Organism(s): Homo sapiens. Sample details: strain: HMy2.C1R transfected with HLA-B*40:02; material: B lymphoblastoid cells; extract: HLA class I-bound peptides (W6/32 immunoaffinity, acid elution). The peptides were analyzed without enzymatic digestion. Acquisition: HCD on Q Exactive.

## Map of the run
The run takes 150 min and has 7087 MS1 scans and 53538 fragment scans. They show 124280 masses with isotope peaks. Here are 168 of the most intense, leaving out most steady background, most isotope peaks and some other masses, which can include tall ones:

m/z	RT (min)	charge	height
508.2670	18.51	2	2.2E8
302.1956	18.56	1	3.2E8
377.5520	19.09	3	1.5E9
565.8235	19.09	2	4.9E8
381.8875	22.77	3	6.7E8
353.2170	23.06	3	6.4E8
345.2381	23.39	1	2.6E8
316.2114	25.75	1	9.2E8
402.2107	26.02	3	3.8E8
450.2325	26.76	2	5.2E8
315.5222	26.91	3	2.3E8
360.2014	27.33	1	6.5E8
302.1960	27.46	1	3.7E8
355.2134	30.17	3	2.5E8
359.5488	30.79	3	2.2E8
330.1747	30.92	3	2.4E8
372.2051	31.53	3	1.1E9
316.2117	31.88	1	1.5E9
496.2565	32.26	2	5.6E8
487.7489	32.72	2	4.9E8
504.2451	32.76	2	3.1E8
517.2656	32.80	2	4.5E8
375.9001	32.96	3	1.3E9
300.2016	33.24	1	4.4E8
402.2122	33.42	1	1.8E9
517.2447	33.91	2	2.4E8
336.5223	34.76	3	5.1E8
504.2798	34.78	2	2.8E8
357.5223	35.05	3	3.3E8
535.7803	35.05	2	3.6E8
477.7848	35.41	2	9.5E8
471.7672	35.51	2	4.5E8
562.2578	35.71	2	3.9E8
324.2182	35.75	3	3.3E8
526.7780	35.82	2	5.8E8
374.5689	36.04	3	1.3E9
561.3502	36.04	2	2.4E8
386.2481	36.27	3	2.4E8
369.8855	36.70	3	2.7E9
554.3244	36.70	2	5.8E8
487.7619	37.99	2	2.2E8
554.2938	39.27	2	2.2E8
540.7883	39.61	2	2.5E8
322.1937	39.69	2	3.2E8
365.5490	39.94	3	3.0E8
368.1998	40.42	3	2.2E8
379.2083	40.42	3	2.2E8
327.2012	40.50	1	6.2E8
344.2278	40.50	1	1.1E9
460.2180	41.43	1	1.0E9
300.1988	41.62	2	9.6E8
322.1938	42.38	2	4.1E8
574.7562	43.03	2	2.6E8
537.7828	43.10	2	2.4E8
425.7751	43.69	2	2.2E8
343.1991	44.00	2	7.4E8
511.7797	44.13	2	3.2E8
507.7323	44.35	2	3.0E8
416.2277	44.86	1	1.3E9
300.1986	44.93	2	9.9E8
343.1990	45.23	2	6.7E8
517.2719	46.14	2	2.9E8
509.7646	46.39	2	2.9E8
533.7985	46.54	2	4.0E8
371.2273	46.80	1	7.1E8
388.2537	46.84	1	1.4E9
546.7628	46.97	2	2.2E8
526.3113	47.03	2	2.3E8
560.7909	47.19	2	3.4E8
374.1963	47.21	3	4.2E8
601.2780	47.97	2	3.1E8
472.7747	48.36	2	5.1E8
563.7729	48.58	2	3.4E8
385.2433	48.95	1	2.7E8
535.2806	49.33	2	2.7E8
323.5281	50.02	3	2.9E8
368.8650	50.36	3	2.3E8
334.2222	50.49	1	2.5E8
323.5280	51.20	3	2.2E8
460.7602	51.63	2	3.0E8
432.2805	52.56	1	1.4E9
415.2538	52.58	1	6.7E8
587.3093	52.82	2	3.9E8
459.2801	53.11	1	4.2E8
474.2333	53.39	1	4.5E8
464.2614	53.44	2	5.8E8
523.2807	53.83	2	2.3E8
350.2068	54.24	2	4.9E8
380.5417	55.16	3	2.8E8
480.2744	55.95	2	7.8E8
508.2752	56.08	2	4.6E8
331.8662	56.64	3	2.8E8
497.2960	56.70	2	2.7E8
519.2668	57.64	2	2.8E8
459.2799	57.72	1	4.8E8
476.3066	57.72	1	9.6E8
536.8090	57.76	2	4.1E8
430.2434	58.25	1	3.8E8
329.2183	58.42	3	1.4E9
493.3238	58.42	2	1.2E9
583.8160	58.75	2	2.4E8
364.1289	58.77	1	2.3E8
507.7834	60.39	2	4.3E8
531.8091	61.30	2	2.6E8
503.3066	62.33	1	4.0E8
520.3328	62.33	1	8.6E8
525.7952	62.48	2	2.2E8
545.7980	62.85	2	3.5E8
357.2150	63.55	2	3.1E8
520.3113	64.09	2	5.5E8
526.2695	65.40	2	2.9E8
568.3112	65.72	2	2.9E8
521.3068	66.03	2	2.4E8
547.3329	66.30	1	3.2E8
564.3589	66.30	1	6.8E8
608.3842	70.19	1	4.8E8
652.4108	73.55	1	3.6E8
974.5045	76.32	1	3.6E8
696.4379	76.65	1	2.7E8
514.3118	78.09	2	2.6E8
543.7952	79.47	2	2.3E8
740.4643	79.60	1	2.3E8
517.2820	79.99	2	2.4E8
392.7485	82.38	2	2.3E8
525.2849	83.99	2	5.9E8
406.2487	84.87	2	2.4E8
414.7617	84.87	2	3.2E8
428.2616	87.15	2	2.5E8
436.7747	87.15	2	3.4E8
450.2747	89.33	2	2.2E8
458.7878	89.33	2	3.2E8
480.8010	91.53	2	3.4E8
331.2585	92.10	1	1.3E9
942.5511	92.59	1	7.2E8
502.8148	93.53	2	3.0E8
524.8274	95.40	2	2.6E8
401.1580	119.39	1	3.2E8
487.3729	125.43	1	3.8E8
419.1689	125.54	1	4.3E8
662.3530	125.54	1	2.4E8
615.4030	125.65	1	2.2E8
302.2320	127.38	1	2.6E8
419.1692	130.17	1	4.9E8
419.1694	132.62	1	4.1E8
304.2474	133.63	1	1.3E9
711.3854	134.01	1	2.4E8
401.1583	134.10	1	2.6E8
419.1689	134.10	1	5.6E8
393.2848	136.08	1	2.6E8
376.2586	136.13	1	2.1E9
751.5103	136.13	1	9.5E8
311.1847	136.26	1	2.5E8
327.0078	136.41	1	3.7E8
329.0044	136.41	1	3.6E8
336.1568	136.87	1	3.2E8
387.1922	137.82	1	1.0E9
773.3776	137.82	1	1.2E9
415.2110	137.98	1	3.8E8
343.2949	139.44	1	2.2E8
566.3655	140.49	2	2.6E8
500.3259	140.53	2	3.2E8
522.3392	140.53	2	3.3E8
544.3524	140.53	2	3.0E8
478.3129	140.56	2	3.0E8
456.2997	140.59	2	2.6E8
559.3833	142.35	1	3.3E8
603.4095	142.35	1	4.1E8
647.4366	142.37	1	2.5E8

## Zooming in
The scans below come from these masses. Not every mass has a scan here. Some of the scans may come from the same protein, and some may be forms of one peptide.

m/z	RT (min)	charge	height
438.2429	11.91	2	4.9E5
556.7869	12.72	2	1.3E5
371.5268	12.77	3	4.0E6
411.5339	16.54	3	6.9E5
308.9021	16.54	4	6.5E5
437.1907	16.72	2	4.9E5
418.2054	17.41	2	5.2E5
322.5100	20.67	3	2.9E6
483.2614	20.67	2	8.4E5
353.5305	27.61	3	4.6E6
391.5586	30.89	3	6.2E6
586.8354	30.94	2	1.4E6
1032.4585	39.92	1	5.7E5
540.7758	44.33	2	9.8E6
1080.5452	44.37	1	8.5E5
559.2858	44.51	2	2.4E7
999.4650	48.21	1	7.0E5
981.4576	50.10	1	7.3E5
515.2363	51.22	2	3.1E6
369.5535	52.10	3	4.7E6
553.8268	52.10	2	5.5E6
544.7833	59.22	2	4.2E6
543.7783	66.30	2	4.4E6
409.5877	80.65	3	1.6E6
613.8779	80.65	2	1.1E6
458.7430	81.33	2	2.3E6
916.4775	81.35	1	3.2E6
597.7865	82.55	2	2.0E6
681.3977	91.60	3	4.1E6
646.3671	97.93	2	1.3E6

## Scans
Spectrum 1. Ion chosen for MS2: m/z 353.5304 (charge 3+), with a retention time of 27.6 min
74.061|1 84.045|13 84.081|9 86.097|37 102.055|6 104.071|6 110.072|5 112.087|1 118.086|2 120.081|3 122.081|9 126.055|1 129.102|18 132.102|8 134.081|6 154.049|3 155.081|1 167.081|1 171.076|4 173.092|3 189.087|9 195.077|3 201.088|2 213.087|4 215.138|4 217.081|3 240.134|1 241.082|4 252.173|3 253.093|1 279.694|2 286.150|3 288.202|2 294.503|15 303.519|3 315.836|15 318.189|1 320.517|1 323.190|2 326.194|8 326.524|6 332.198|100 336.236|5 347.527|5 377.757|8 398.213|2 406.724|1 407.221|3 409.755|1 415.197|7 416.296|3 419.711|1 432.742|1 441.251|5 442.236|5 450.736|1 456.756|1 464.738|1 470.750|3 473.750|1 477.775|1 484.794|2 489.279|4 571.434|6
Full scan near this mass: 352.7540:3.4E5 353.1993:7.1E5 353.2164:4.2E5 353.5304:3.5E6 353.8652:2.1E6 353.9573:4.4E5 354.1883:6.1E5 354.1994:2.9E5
Peak annotations:
132.102 y1 +L
288.202 y2 +R
416.296 y3 +K
336.236 y5(2+) +RV
409.755 y6(2+) +M[+15.9949]
241.082 b2 +[-17.0265]-QE
377.757 y6-CH4SO(2+)
84.045 a1
213.087 a2
332.198 parent-CH4SO(3+)
347.527 parent-H2O(3+)
84.081 immonium K-NH3
86.097 immonium L/I
102.055 immonium E
112.087 immonium R-NH3
Best match: [-17.0265]-QEM[+15.9949]RVKRL - very strong

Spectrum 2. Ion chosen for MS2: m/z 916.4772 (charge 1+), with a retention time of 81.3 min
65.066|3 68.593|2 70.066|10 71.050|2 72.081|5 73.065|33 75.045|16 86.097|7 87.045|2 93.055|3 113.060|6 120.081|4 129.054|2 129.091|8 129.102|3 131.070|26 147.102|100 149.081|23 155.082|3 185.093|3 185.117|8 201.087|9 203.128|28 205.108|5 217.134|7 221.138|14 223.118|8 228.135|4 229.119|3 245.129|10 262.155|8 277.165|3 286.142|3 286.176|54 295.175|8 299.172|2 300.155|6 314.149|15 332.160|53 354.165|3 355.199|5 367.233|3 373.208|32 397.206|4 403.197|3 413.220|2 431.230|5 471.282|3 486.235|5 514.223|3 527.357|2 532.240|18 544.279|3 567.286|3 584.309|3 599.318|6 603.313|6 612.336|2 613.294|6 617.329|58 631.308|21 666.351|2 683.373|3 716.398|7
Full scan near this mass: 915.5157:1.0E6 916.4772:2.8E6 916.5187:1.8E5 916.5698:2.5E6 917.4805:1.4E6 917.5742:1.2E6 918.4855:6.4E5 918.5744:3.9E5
Peak annotations:
286.176 y3 +PGL
373.208 y4 +S
617.329 y6 +PF
716.398 y7 +V
201.087 b2 +AE
300.155 b3 +V
397.206 b4 +P
544.279 b5 +F
631.308 b6 +S
355.199 y4-H2O
599.318 y6-H2O
613.294 b6-H2O
603.313 a6
314.149 int. PFS-H2O
332.160 int. PFS
431.230 int. VPFS
486.235 int. PFSPG
70.066 immonium P
72.081 immonium V
86.097 immonium L/I
120.081 immonium F
Best match: AEVPFSPGL - very strong

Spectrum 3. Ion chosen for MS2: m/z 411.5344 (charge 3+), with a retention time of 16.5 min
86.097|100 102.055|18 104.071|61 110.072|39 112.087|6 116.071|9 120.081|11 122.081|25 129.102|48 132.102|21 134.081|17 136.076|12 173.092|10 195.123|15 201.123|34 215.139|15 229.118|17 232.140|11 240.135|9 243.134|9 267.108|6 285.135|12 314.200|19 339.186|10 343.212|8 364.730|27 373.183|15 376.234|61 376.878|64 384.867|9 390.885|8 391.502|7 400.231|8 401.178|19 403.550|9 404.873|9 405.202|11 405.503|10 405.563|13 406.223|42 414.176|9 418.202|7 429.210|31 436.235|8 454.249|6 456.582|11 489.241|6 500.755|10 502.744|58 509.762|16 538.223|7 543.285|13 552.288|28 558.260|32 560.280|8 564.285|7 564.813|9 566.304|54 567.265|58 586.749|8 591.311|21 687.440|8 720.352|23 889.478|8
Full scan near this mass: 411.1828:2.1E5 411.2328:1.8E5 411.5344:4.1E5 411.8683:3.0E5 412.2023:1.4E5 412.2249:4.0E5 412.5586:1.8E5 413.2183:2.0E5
Peak annotations:
454.249 y4
591.311 y5 +H
720.352 y6 +E
429.210 y7(2+) +H
502.744 y8(2+) +F
567.265 y9(2+) +E
229.118 b2 +VE
558.260 y9-H2O(2+)
201.123 a2
414.176 int. EFH
102.055 immonium E
110.072 immonium H
112.087 immonium R-NH3
120.081 immonium F
Best match: VEFHEHRHAA - very strong

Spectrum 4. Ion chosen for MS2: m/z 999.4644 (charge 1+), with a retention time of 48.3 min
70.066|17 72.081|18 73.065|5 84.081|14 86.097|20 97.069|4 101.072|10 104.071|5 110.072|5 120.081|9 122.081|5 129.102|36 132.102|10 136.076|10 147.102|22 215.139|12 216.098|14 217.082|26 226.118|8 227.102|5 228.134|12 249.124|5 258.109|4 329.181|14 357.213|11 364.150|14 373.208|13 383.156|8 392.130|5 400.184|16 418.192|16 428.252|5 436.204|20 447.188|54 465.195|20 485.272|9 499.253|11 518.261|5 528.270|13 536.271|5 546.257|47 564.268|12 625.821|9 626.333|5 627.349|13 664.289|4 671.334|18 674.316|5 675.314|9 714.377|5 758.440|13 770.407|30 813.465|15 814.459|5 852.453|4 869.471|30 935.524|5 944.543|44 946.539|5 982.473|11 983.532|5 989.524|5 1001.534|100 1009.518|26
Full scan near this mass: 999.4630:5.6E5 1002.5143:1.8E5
Peak annotations:
436.204 y4
217.082 b2 +SE
364.150 b3 +F
465.195 b4 +T
564.268 b5 +V
418.192 y4-H2O
447.188 b4-H2O
546.257 b5-H2O
674.316 b6-H2O
536.271 a5
329.181 int. TVQ
72.081 immonium V
101.072 immonium Q
120.081 immonium F
Best match: SEFTVQSTT - very strong

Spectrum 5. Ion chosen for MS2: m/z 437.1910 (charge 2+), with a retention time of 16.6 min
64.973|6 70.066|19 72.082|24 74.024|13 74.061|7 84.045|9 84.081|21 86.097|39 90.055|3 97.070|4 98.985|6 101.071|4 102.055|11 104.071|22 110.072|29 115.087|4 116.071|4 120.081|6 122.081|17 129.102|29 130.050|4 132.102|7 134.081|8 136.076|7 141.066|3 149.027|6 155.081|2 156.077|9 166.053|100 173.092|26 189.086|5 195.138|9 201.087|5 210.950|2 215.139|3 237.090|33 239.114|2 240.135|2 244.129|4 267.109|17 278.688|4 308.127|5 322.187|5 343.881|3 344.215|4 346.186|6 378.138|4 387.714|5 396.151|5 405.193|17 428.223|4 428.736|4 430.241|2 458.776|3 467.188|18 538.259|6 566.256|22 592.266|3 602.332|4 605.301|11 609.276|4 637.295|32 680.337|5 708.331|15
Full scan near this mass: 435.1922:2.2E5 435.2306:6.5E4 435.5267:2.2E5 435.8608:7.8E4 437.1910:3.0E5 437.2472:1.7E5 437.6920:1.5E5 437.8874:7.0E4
Peak annotations:
166.053 y1 +M[+15.9949]
237.090 y2 +A
308.127 y3 +A
267.109 b2 +HE
396.151 b3 +E
467.188 b4 +A
566.256 b5 +V
637.295 b6 +A
708.331 b7 +A
173.092 y2-CH4SO
244.129 y3-CH4SO
378.138 b3-H2O
239.114 a2
538.259 a5
680.337 a7
405.193 parent-CH4SO(2+)
201.087 int. EA
72.082 immonium V
84.045 immonium E-H2O
102.055 immonium E
110.072 immonium H
Best match: HEEAVAAM[+15.9949] - very strong

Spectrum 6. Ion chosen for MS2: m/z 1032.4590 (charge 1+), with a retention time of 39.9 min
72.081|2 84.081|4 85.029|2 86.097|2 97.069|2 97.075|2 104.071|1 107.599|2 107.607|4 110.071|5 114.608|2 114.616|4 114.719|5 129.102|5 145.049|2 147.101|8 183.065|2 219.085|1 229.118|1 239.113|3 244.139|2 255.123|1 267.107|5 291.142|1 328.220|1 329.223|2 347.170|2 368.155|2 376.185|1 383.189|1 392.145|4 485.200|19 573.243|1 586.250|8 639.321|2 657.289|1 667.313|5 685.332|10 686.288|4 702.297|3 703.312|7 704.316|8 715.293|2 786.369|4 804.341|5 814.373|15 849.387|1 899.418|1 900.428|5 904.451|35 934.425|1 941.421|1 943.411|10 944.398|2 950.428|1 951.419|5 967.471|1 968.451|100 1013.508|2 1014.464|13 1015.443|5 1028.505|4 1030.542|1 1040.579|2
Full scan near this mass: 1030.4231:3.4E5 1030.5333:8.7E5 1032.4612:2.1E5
Peak annotations:
485.200 y4
586.250 y5 +T
657.289 y6 +A
804.341 y7 +F
229.118 b2 +VE
376.185 b3 +F
685.332 b6 +ATH
814.373 b7 +E
943.411 b8 +E
667.313 b6-H2O
1014.464 parent-H2O
1015.443 parent-NH3
368.155 int. THE
72.081 immonium V
110.071 immonium H
Best match: VEFATHEEA - very strong

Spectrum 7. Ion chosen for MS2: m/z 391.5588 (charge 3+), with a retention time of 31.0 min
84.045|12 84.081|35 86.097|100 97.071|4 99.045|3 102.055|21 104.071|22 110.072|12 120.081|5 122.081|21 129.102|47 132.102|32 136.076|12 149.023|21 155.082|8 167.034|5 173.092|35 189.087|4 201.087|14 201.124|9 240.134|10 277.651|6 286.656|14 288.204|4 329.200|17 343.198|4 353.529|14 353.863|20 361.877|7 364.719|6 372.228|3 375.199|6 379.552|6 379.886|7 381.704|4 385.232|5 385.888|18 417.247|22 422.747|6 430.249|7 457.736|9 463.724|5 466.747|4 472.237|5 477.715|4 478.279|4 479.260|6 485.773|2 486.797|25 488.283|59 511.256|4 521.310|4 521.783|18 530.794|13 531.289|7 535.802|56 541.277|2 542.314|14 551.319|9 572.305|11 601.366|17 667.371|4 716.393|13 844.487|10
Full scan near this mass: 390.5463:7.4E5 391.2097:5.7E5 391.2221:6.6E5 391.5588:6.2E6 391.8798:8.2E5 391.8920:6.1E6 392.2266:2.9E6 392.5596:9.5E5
Peak annotations:
132.102 y1 +L
288.204 y2 +R
417.247 y3 +E
488.283 y4 +A
601.366 y5 +I
716.393 y6 +D
844.487 y7 +K
422.747 y7(2+)
486.797 y8(2+) +K
551.319 y9(2+) +E
201.087 b2 +AE
572.305 b5 +KKD
286.656 b5(2+)
343.198 b6(2+) +I
478.279 y8-NH3(2+)
542.314 y9-H2O(2+)
277.651 b5-H2O(2+)
173.092 a2
385.888 parent-NH3(3+)
372.228 int. KKD
84.045 immonium E-H2O
84.081 immonium K-NH3
86.097 immonium L/I
102.055 immonium E
Best match: AEKKDIAERL - very strong

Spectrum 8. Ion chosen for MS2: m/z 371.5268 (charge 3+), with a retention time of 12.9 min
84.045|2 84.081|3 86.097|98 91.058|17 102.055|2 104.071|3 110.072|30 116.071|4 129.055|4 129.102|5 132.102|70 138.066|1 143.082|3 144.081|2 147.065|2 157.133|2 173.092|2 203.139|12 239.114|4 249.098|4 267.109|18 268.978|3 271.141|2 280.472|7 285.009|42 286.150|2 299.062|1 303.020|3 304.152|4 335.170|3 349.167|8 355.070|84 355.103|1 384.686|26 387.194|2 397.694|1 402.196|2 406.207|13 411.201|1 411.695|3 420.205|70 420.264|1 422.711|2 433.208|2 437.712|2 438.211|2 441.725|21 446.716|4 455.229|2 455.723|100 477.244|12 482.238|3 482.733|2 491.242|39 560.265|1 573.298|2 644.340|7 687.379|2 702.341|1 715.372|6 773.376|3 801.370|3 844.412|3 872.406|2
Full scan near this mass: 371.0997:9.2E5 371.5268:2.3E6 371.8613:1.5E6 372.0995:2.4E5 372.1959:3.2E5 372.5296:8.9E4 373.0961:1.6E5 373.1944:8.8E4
Peak annotations:
132.102 y1 +L
203.139 y2 +A
267.109 b2 +HE
560.265 b4 +HR
349.167 b5(2+) +H
384.686 b6(2+) +A
420.205 b7(2+) +A
455.723 b8(2+) +A
491.242 b9(2+) +A
249.098 b2-H2O
411.201 b7-H2O(2+)
411.695 b7-NH3(2+)
446.716 b8-H2O(2+)
482.238 b9-H2O(2+)
482.733 b9-NH3(2+)
239.114 a2
143.082 int. AA
84.045 immonium E-H2O
86.097 immonium L/I
102.055 immonium E
110.072 immonium H
Best match: HEHRHAAAAL - very strong

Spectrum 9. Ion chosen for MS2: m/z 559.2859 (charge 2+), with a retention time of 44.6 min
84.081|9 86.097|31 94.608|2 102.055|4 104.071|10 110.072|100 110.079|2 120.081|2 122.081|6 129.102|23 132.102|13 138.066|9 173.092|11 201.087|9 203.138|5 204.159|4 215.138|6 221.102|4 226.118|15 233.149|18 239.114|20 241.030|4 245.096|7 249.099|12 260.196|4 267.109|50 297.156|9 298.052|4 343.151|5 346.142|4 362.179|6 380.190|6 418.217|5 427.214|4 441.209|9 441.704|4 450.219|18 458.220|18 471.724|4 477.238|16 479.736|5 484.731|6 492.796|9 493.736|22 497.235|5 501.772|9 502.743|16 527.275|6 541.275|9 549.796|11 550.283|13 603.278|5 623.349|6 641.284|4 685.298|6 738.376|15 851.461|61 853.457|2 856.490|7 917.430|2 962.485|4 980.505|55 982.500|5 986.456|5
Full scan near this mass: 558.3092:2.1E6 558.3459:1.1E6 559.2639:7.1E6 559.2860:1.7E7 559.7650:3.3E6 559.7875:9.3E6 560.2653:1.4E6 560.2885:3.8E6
Peak annotations:
132.102 y1 +I
203.138 y2 +A
623.349 y5 +RYT
738.376 y6 +D
851.461 y7 +I
980.505 y8 +E
267.109 b2 +HE
380.190 b3 +I
458.220 b7(2+)
986.456 b8 +A
493.736 b8(2+)
962.485 y8-H2O
249.099 b2-H2O
362.179 b3-H2O
484.731 b8-H2O(2+)
239.114 a2
550.283 parent-H2O(2+)
173.092 int. TA
86.097 immonium L/I
102.055 immonium E
110.072 immonium H
Best match: HEIDRYTAI - very strong

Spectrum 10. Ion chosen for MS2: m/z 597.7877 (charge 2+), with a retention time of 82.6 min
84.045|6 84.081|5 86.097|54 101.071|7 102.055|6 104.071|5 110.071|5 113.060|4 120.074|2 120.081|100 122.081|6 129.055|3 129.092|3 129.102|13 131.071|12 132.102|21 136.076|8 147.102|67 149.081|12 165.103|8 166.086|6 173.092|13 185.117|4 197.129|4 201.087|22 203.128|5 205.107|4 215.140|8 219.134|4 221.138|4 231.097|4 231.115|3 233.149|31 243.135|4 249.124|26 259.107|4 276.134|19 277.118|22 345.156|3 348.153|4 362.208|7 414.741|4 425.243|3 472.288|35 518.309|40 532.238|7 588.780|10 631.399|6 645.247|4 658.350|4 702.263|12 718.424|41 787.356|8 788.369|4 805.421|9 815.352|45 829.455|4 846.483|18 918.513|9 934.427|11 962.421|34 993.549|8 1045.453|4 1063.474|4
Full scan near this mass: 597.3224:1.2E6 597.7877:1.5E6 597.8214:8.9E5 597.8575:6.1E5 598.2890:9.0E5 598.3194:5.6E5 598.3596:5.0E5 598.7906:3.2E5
Peak annotations:
132.102 y1 +L
233.149 y2 +T
645.247 b5
702.263 b6 +G
815.352 b7 +L
962.421 b8 +F
1063.474 b9 +T
532.238 b9(2+)
215.140 y2-H2O
362.208 y3-H2O
1045.453 b9-H2O
787.356 a7
934.427 a8
588.780 parent-H2O(2+)
84.045 immonium E-H2O
86.097 immonium L/I
102.055 immonium E
120.081 immonium F
Best match: REDEDGLFTL - strong
Probable second peptide in the scan: AEFQSIPRVF (2+), giving y1 166.086, b2 201.087, b3 348.153, y4 518.309, y6 718.424, y7 846.483, y8 993.549

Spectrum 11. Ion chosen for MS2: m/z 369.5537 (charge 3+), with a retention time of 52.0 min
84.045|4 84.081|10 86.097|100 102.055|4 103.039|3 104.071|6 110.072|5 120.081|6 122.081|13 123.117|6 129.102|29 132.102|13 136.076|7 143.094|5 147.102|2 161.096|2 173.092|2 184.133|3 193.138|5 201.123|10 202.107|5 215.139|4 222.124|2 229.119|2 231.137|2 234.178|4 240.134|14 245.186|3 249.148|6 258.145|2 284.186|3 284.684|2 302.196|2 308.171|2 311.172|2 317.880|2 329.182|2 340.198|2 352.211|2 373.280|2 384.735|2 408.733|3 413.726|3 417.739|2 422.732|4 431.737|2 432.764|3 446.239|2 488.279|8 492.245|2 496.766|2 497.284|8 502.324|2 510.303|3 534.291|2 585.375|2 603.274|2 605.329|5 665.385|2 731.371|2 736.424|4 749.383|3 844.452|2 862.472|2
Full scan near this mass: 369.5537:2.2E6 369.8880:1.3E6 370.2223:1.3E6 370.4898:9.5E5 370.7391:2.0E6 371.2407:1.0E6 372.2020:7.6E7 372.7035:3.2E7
Peak annotations:
132.102 y1 +L
245.186 y2 +I
373.280 y3 +K
502.324 y4 +E
665.385 y5 +Y
736.424 y6 +A
432.764 y7(2+) +K
497.284 y8(2+) +E
605.329 b5
862.472 b7 +EK
431.737 b7(2+)
488.279 b8(2+) +I
844.452 b7-H2O
422.732 b7-H2O(2+)
215.139 a2
240.134 int. EK-H2O
258.145 int. EK
311.172 int. EKA-H2O
329.182 int. EKA
492.245 int. EKAY
534.291 int. YEKI
84.045 immonium E-H2O
84.081 immonium K-NH3
86.097 immonium L/I
102.055 immonium E
136.076 immonium Y
Best match: IEKAYEKIL - very strong

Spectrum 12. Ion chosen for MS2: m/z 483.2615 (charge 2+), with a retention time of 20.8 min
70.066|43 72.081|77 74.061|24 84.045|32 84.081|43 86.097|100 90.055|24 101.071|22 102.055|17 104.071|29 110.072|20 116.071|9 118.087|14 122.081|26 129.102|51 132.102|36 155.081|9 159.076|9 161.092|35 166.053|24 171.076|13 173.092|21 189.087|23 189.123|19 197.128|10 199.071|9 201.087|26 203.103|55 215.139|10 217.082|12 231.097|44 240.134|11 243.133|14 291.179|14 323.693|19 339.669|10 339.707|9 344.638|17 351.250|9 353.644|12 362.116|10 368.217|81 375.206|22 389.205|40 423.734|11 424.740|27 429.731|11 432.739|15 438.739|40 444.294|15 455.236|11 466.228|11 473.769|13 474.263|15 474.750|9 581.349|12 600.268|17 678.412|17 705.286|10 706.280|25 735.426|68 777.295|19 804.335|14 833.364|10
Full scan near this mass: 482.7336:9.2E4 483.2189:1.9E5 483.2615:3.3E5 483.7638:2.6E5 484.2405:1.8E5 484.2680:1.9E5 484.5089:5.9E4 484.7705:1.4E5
Peak annotations:
90.055 y1 +A
189.123 y2 +V
444.294 y4 +RV
581.349 y5 +H
291.179 y5(2+)
678.412 y6 +P
339.707 y6(2+)
735.426 y7 +G
368.217 y7(2+)
432.739 y8(2+) +E
231.097 b2 +TE
339.669 b6(2+)
389.205 b7(2+) +V
438.739 b8(2+) +V
423.734 y8-H2O(2+)
429.731 b8-H2O(2+)
74.061 a1
203.103 a2
474.263 parent-H2O(2+)
474.750 parent-NH3(2+)
155.081 int. GP
70.066 immonium P
72.081 immonium V
84.045 immonium E-H2O
102.055 immonium E
110.072 immonium H
Best match: TEGPHRVVA - very strong

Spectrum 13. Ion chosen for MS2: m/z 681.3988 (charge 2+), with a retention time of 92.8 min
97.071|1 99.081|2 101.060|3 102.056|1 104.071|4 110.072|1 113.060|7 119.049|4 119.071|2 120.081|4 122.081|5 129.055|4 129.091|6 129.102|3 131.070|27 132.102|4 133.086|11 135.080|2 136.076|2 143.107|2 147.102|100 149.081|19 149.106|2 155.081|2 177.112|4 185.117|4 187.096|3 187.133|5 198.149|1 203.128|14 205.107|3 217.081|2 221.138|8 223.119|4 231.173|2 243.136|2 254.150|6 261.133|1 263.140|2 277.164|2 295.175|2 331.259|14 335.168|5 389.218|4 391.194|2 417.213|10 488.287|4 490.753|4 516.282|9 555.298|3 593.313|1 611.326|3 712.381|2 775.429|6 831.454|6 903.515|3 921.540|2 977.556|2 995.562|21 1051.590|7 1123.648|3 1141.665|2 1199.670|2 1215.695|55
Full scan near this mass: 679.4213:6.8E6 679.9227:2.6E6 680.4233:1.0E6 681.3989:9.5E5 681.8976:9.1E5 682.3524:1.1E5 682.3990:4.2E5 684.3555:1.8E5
Peak annotations: -
Best match: unassigned

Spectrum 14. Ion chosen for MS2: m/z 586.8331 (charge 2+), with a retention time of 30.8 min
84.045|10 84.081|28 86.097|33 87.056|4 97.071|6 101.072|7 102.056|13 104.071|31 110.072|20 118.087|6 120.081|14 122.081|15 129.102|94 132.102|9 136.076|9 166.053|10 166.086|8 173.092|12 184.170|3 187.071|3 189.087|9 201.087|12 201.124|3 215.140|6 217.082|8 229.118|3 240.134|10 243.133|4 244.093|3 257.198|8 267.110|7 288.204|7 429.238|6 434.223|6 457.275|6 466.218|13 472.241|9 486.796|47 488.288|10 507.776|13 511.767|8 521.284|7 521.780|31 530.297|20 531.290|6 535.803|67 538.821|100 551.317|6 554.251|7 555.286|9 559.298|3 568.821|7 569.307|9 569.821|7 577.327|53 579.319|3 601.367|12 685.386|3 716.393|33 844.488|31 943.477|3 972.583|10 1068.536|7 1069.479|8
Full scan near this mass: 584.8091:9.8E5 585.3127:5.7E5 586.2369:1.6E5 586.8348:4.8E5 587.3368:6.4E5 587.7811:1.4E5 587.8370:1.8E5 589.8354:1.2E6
Same neutral mass as scan 7, in a different charge state and at about the same time. The peaks in common include that scan's y1, y2, y4, y5, y6, y7, y8(2+) and y9(2+).
Peak annotations:
132.102 y1 +L
288.204 y2 +R
488.288 y4 +AE
601.367 y5 +I
716.393 y6 +D
844.488 y7 +K
972.583 y8 +K
486.796 y8(2+)
551.317 y9(2+) +E
201.087 b2 +AE
457.275 b4 +KK
685.386 b6 +DI
521.284 b9(2+) +AER
173.092 a2
84.045 immonium E-H2O
84.081 immonium K-NH3
86.097 immonium L/I
102.056 immonium E
Best match: AEKKDIAERL - very strong

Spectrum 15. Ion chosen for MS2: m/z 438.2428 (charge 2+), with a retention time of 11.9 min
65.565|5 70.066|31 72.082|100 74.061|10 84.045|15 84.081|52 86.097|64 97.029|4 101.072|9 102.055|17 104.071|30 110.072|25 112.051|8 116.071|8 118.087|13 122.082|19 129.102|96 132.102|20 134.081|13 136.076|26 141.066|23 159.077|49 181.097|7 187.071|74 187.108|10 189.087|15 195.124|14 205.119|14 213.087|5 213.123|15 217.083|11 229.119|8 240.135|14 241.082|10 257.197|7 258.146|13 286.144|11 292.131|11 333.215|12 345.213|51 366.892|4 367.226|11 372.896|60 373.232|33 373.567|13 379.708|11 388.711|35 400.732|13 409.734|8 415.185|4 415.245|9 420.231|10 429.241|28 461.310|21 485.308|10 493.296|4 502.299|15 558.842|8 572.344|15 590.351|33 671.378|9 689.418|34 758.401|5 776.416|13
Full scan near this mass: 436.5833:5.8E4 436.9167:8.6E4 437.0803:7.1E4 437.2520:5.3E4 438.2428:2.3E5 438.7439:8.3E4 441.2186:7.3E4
Peak annotations:
118.087 y1 +V
205.119 y2 +S
333.215 y3 +K
461.310 y4 +K
590.351 y5 +E
689.418 y6 +V
345.213 y6(2+)
409.734 y7(2+) +E
187.071 b2 +GE
286.144 b3 +V
415.185 b4 +E
671.378 b6 +KK
758.401 b7 +S
379.708 b7(2+)
187.108 y2-H2O
572.344 y5-H2O
400.732 y7-H2O(2+)
159.077 a2
258.146 a3
429.241 parent-H2O(2+)
485.308 int. VEKK
72.082 immonium V
84.045 immonium E-H2O
84.081 immonium K-NH3
102.055 immonium E
Best match: GEVEKKSV - strong

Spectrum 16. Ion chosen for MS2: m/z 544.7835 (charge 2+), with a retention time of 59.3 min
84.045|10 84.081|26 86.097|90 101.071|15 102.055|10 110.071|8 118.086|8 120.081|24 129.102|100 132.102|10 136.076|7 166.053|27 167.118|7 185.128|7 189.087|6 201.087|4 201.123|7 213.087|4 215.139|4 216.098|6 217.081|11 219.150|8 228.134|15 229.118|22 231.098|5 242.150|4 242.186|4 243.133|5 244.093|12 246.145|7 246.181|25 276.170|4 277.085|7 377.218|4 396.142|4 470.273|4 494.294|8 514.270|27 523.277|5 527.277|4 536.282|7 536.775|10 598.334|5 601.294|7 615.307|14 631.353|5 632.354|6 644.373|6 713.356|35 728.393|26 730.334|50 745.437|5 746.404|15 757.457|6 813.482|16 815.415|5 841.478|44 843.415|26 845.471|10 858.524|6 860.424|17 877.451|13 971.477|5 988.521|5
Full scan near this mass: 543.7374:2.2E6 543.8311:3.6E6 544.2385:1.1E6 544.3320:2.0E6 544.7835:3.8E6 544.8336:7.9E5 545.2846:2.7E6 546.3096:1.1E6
Peak annotations:
118.086 y1 +V
246.145 y2 +Q
601.294 b5
730.334 b6 +E
843.415 b7 +I
971.477 b8 +Q
228.134 y2-H2O
229.118 y2-NH3
84.045 immonium E-H2O
86.097 immonium L/I
101.071 immonium Q
102.055 immonium E
Best match: RELSDEIQV - very strong

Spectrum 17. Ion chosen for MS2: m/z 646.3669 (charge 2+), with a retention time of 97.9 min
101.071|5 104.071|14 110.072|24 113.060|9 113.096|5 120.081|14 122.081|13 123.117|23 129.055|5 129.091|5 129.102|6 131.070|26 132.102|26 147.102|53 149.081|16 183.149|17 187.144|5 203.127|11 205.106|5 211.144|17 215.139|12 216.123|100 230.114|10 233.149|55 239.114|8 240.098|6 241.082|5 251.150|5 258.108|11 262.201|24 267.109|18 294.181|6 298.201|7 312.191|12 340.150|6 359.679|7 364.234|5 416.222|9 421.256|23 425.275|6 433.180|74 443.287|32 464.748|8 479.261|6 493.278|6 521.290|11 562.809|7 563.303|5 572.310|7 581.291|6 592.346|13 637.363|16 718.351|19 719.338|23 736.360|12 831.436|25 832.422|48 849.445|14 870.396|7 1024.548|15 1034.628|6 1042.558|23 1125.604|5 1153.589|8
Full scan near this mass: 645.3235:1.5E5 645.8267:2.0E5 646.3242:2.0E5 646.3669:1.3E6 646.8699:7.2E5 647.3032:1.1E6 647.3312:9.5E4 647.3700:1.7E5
Peak annotations:
132.102 y1 +L
233.149 y2 +T
443.287 y4 +PI
1034.628 y9
258.108 b2 +QE
736.360 b6
849.445 b7 +I
215.139 y2-H2O
425.275 y4-H2O
240.098 b2-H2O
241.082 b2-NH3
340.150 b3-NH3
581.291 b5-H2O
718.351 b6-H2O
719.338 b6-NH3
359.679 b6-H2O(2+)
831.436 b7-H2O
832.422 b7-NH3
416.222 b7-H2O(2+)
464.748 b8-H2O(2+)
1042.558 b9-NH3
521.290 b9-H2O(2+)
572.310 b10-NH3(2+)
101.071 a1
230.114 a2
637.363 parent-H2O(2+)
183.149 int. IP-CO
211.144 int. IP
251.150 int. IH
294.181 int. PIT-H2O
312.191 int. PIT
364.234 int. IHI
479.261 int. VEIH
493.278 int. EIHI
110.072 immonium H
Best match: QEVEIHIPITL - very strong

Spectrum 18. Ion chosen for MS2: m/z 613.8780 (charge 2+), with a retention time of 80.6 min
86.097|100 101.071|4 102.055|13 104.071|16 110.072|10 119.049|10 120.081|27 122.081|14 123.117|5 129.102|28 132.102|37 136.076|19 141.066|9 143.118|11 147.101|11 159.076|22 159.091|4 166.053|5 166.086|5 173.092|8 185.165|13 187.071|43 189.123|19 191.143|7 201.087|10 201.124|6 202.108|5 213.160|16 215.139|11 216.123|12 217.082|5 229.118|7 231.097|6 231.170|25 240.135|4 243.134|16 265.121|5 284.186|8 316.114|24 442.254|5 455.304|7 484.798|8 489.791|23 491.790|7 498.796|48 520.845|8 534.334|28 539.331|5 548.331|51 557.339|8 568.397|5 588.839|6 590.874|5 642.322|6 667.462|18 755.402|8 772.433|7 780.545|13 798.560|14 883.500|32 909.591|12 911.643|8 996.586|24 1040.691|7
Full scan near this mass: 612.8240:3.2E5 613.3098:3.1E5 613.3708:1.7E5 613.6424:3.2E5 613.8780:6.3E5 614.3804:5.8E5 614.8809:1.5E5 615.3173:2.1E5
Peak annotations:
132.102 y1 +L
231.170 y2 +V
798.560 y7
911.643 y8 +L
1040.691 y9 +E
520.845 y9(2+)
187.071 b2 +GE
316.114 b3 +E
642.322 b6 +LGR
755.402 b7 +L
883.500 b8 +K
442.254 b8(2+)
996.586 b9 +L
498.796 b9(2+)
548.331 b10(2+) +V
213.160 y2-H2O
489.791 b9-H2O(2+)
539.331 b10-H2O(2+)
159.076 a2
215.139 int. EL-CO
243.134 int. EL
86.097 immonium L/I
102.055 immonium E
Best match: GEELGRLKLVL - very strong

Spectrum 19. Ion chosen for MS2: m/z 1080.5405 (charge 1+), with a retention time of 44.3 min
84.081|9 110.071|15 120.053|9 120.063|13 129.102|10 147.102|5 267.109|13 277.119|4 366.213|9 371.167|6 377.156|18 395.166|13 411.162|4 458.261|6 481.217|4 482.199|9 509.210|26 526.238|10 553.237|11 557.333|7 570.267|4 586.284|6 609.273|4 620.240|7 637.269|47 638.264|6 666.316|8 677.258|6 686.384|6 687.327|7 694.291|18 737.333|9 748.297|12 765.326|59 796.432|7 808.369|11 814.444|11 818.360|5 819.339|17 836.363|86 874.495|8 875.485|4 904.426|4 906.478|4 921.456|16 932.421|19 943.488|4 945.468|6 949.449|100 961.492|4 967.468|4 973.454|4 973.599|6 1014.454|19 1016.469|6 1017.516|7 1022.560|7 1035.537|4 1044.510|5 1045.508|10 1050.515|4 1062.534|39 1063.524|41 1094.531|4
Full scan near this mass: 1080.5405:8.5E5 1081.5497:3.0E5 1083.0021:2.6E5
Peak annotations:
686.384 y7
814.444 y8 +Q
943.488 y9 +E
267.109 b2 +HE
395.166 b3 +Q
509.210 b4 +N
637.269 b5 +Q
694.291 b6 +G
765.326 b7 +A
836.363 b8 +A
949.449 b9 +L
620.240 b5-NH3
677.258 b6-NH3
748.297 b7-NH3
818.360 b8-H2O
819.339 b8-NH3
932.421 b9-NH3
481.217 a4
609.273 a5
737.333 a7
808.369 a8
921.456 a9
1062.534 parent-H2O
1063.524 parent-NH3
371.167 int. QNQ
110.071 immonium H
Best match: HEQNQGAALL - very strong

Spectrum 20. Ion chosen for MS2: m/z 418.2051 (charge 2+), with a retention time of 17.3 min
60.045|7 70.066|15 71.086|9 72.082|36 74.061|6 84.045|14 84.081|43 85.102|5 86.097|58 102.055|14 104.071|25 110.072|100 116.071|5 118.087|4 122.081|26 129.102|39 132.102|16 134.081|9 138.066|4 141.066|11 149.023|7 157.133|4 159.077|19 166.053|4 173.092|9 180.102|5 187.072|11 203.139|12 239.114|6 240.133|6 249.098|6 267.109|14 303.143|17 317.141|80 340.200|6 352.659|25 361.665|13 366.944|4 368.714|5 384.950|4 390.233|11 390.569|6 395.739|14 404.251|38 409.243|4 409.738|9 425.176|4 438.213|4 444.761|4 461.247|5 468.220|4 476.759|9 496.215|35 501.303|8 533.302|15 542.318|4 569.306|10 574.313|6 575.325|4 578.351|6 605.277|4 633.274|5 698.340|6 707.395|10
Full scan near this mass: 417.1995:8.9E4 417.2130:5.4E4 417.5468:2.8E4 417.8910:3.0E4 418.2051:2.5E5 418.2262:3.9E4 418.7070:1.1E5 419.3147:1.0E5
Peak annotations:
132.102 y1 +I
203.139 y2 +A
340.200 y3 +H
569.306 y6 +SAA
698.340 y7 +E
267.109 b2 +HE
425.176 b4 +SA
496.215 b5 +A
633.274 b6 +H
317.141 b6(2+)
352.659 b7(2+) +A
249.098 b2-H2O
239.114 a2
468.220 a5
605.277 a6
141.066 int. SA-H2O
159.077 int. SA
60.045 immonium S
84.045 immonium E-H2O
86.097 immonium L/I
102.055 immonium E
110.072 immonium H
Best match: HESAAHAI - very strong

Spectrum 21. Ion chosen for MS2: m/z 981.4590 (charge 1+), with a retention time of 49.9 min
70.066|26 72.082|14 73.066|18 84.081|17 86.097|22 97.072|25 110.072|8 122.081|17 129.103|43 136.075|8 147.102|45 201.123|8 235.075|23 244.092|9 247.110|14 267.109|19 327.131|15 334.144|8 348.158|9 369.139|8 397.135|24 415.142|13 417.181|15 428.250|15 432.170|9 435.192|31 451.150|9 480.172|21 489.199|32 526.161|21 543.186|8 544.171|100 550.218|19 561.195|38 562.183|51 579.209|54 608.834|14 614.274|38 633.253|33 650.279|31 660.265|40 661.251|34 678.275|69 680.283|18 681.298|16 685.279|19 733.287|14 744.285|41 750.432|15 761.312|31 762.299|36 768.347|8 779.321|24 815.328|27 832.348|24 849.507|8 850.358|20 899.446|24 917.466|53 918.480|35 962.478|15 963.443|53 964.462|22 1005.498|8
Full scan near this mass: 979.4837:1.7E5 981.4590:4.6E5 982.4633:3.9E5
Peak annotations:
244.092 b2 +QD
432.170 b4 +TS
579.209 b5 +M[+15.9949]
678.275 b6 +V
779.321 b7 +T
850.358 b8 +A
415.142 b4-NH3
561.195 b5-H2O
562.183 b5-NH3
614.274 b6-CH4SO
660.265 b6-H2O
661.251 b6-NH3
761.312 b7-H2O
762.299 b7-NH3
832.348 b8-H2O
650.279 a6
963.443 parent-H2O
334.144 int. SM[+15.9949]V
348.158 int. M[+15.9949]VT
435.192 int. TSM[+15.9949]V
451.150 int. DTSM[+15.9949]
72.082 immonium V
86.097 immonium L/I
Best match: QDTSM[+15.9949]VTAL - very strong

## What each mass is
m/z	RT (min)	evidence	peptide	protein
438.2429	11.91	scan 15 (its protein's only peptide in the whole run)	GEVEKKSV	CWC27 (rests on one peptide)
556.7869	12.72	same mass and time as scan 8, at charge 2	HEHRHAAAAL	TIA1
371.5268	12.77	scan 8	HEHRHAAAAL	TIA1
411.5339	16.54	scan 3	VEFHEHRHAA	TIA1
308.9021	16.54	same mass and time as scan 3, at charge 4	VEFHEHRHAA	TIA1
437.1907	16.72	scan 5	HEEAVAAM[+15.9949]	HNRNPF
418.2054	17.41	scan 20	HESAAHAI	TIA1 (or a close relative)
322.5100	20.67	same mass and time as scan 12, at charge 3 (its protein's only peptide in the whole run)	TEGPHRVVA	NUDT16L1 (rests on one peptide)
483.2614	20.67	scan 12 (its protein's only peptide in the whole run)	TEGPHRVVA	NUDT16L1 (rests on one peptide)
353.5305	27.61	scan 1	[-17.0265]-QEM[+15.9949]RVKRL	MAD1L1
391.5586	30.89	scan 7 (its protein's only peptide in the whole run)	AEKKDIAERL	KIAA0513 (rests on one peptide)
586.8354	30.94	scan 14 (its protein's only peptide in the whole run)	AEKKDIAERL	KIAA0513 (rests on one peptide)
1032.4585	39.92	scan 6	VEFATHEEA	HNRNPF
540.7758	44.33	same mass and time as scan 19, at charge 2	HEQNQGAALL	HLA-DMA
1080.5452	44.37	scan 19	HEQNQGAALL	HLA-DMA
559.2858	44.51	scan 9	HEIDRYTAI	HLA-DMA
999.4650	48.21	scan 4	SEFTVQSTT	HNRNPF
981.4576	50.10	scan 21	QDTSM[+15.9949]VTAL	NUP210
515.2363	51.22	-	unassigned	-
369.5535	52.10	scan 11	IEKAYEKIL	PSMD8
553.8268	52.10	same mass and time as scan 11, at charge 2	IEKAYEKIL	PSMD8
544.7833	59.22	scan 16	RELSDEIQV	NUP210
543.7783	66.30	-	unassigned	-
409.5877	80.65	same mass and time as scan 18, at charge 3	GEELGRLKLVL	PSMD8
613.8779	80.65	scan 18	GEELGRLKLVL	PSMD8
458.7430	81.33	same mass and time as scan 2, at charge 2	AEVPFSPGL	NUP210
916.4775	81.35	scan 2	AEVPFSPGL	NUP210
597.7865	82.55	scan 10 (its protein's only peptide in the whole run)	REDEDGLFTL	TIMD4 (rests on one peptide)
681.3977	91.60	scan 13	unassigned	-
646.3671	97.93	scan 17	QEVEIHIPITL	NUP210

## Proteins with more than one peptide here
- Scans 2, 16, 17 and 21: 4 peptides of Nuclear pore membrane glycoprotein 210 (NUP210, Q8TEM1). These scans cover residues 305-313, 446-456, 1272-1280 and 1683-1691 of its 1887 residues.
- Scans 3, 8 and 20: 3 peptides of Cytotoxic granule associated RNA binding protein TIA1 (TIA1, P31483). These scans cover residues 51-63 and 259-266 of its 386 residues. 1 of the peptides could also come from a close relative.
- Scans 4, 5 and 6: 3 peptides of Heterogeneous nuclear ribonucleoprotein F (HNRNPF, P52597). These scans cover residues 279-287 and 333-345 of its 415 residues.
- Scans 9 and 19: 2 peptides of HLA class II histocompatibility antigen, DM alpha chain (HLA-DMA, P28067). These scans cover residues 3-12 and 206-214 of its 261 residues.
- Scans 11 and 18: 2 peptides of 26S proteasome non-ATPase regulatory subunit 8 (PSMD8, P48556). These scans cover residues 113-123 and 275-283 of its 350 residues.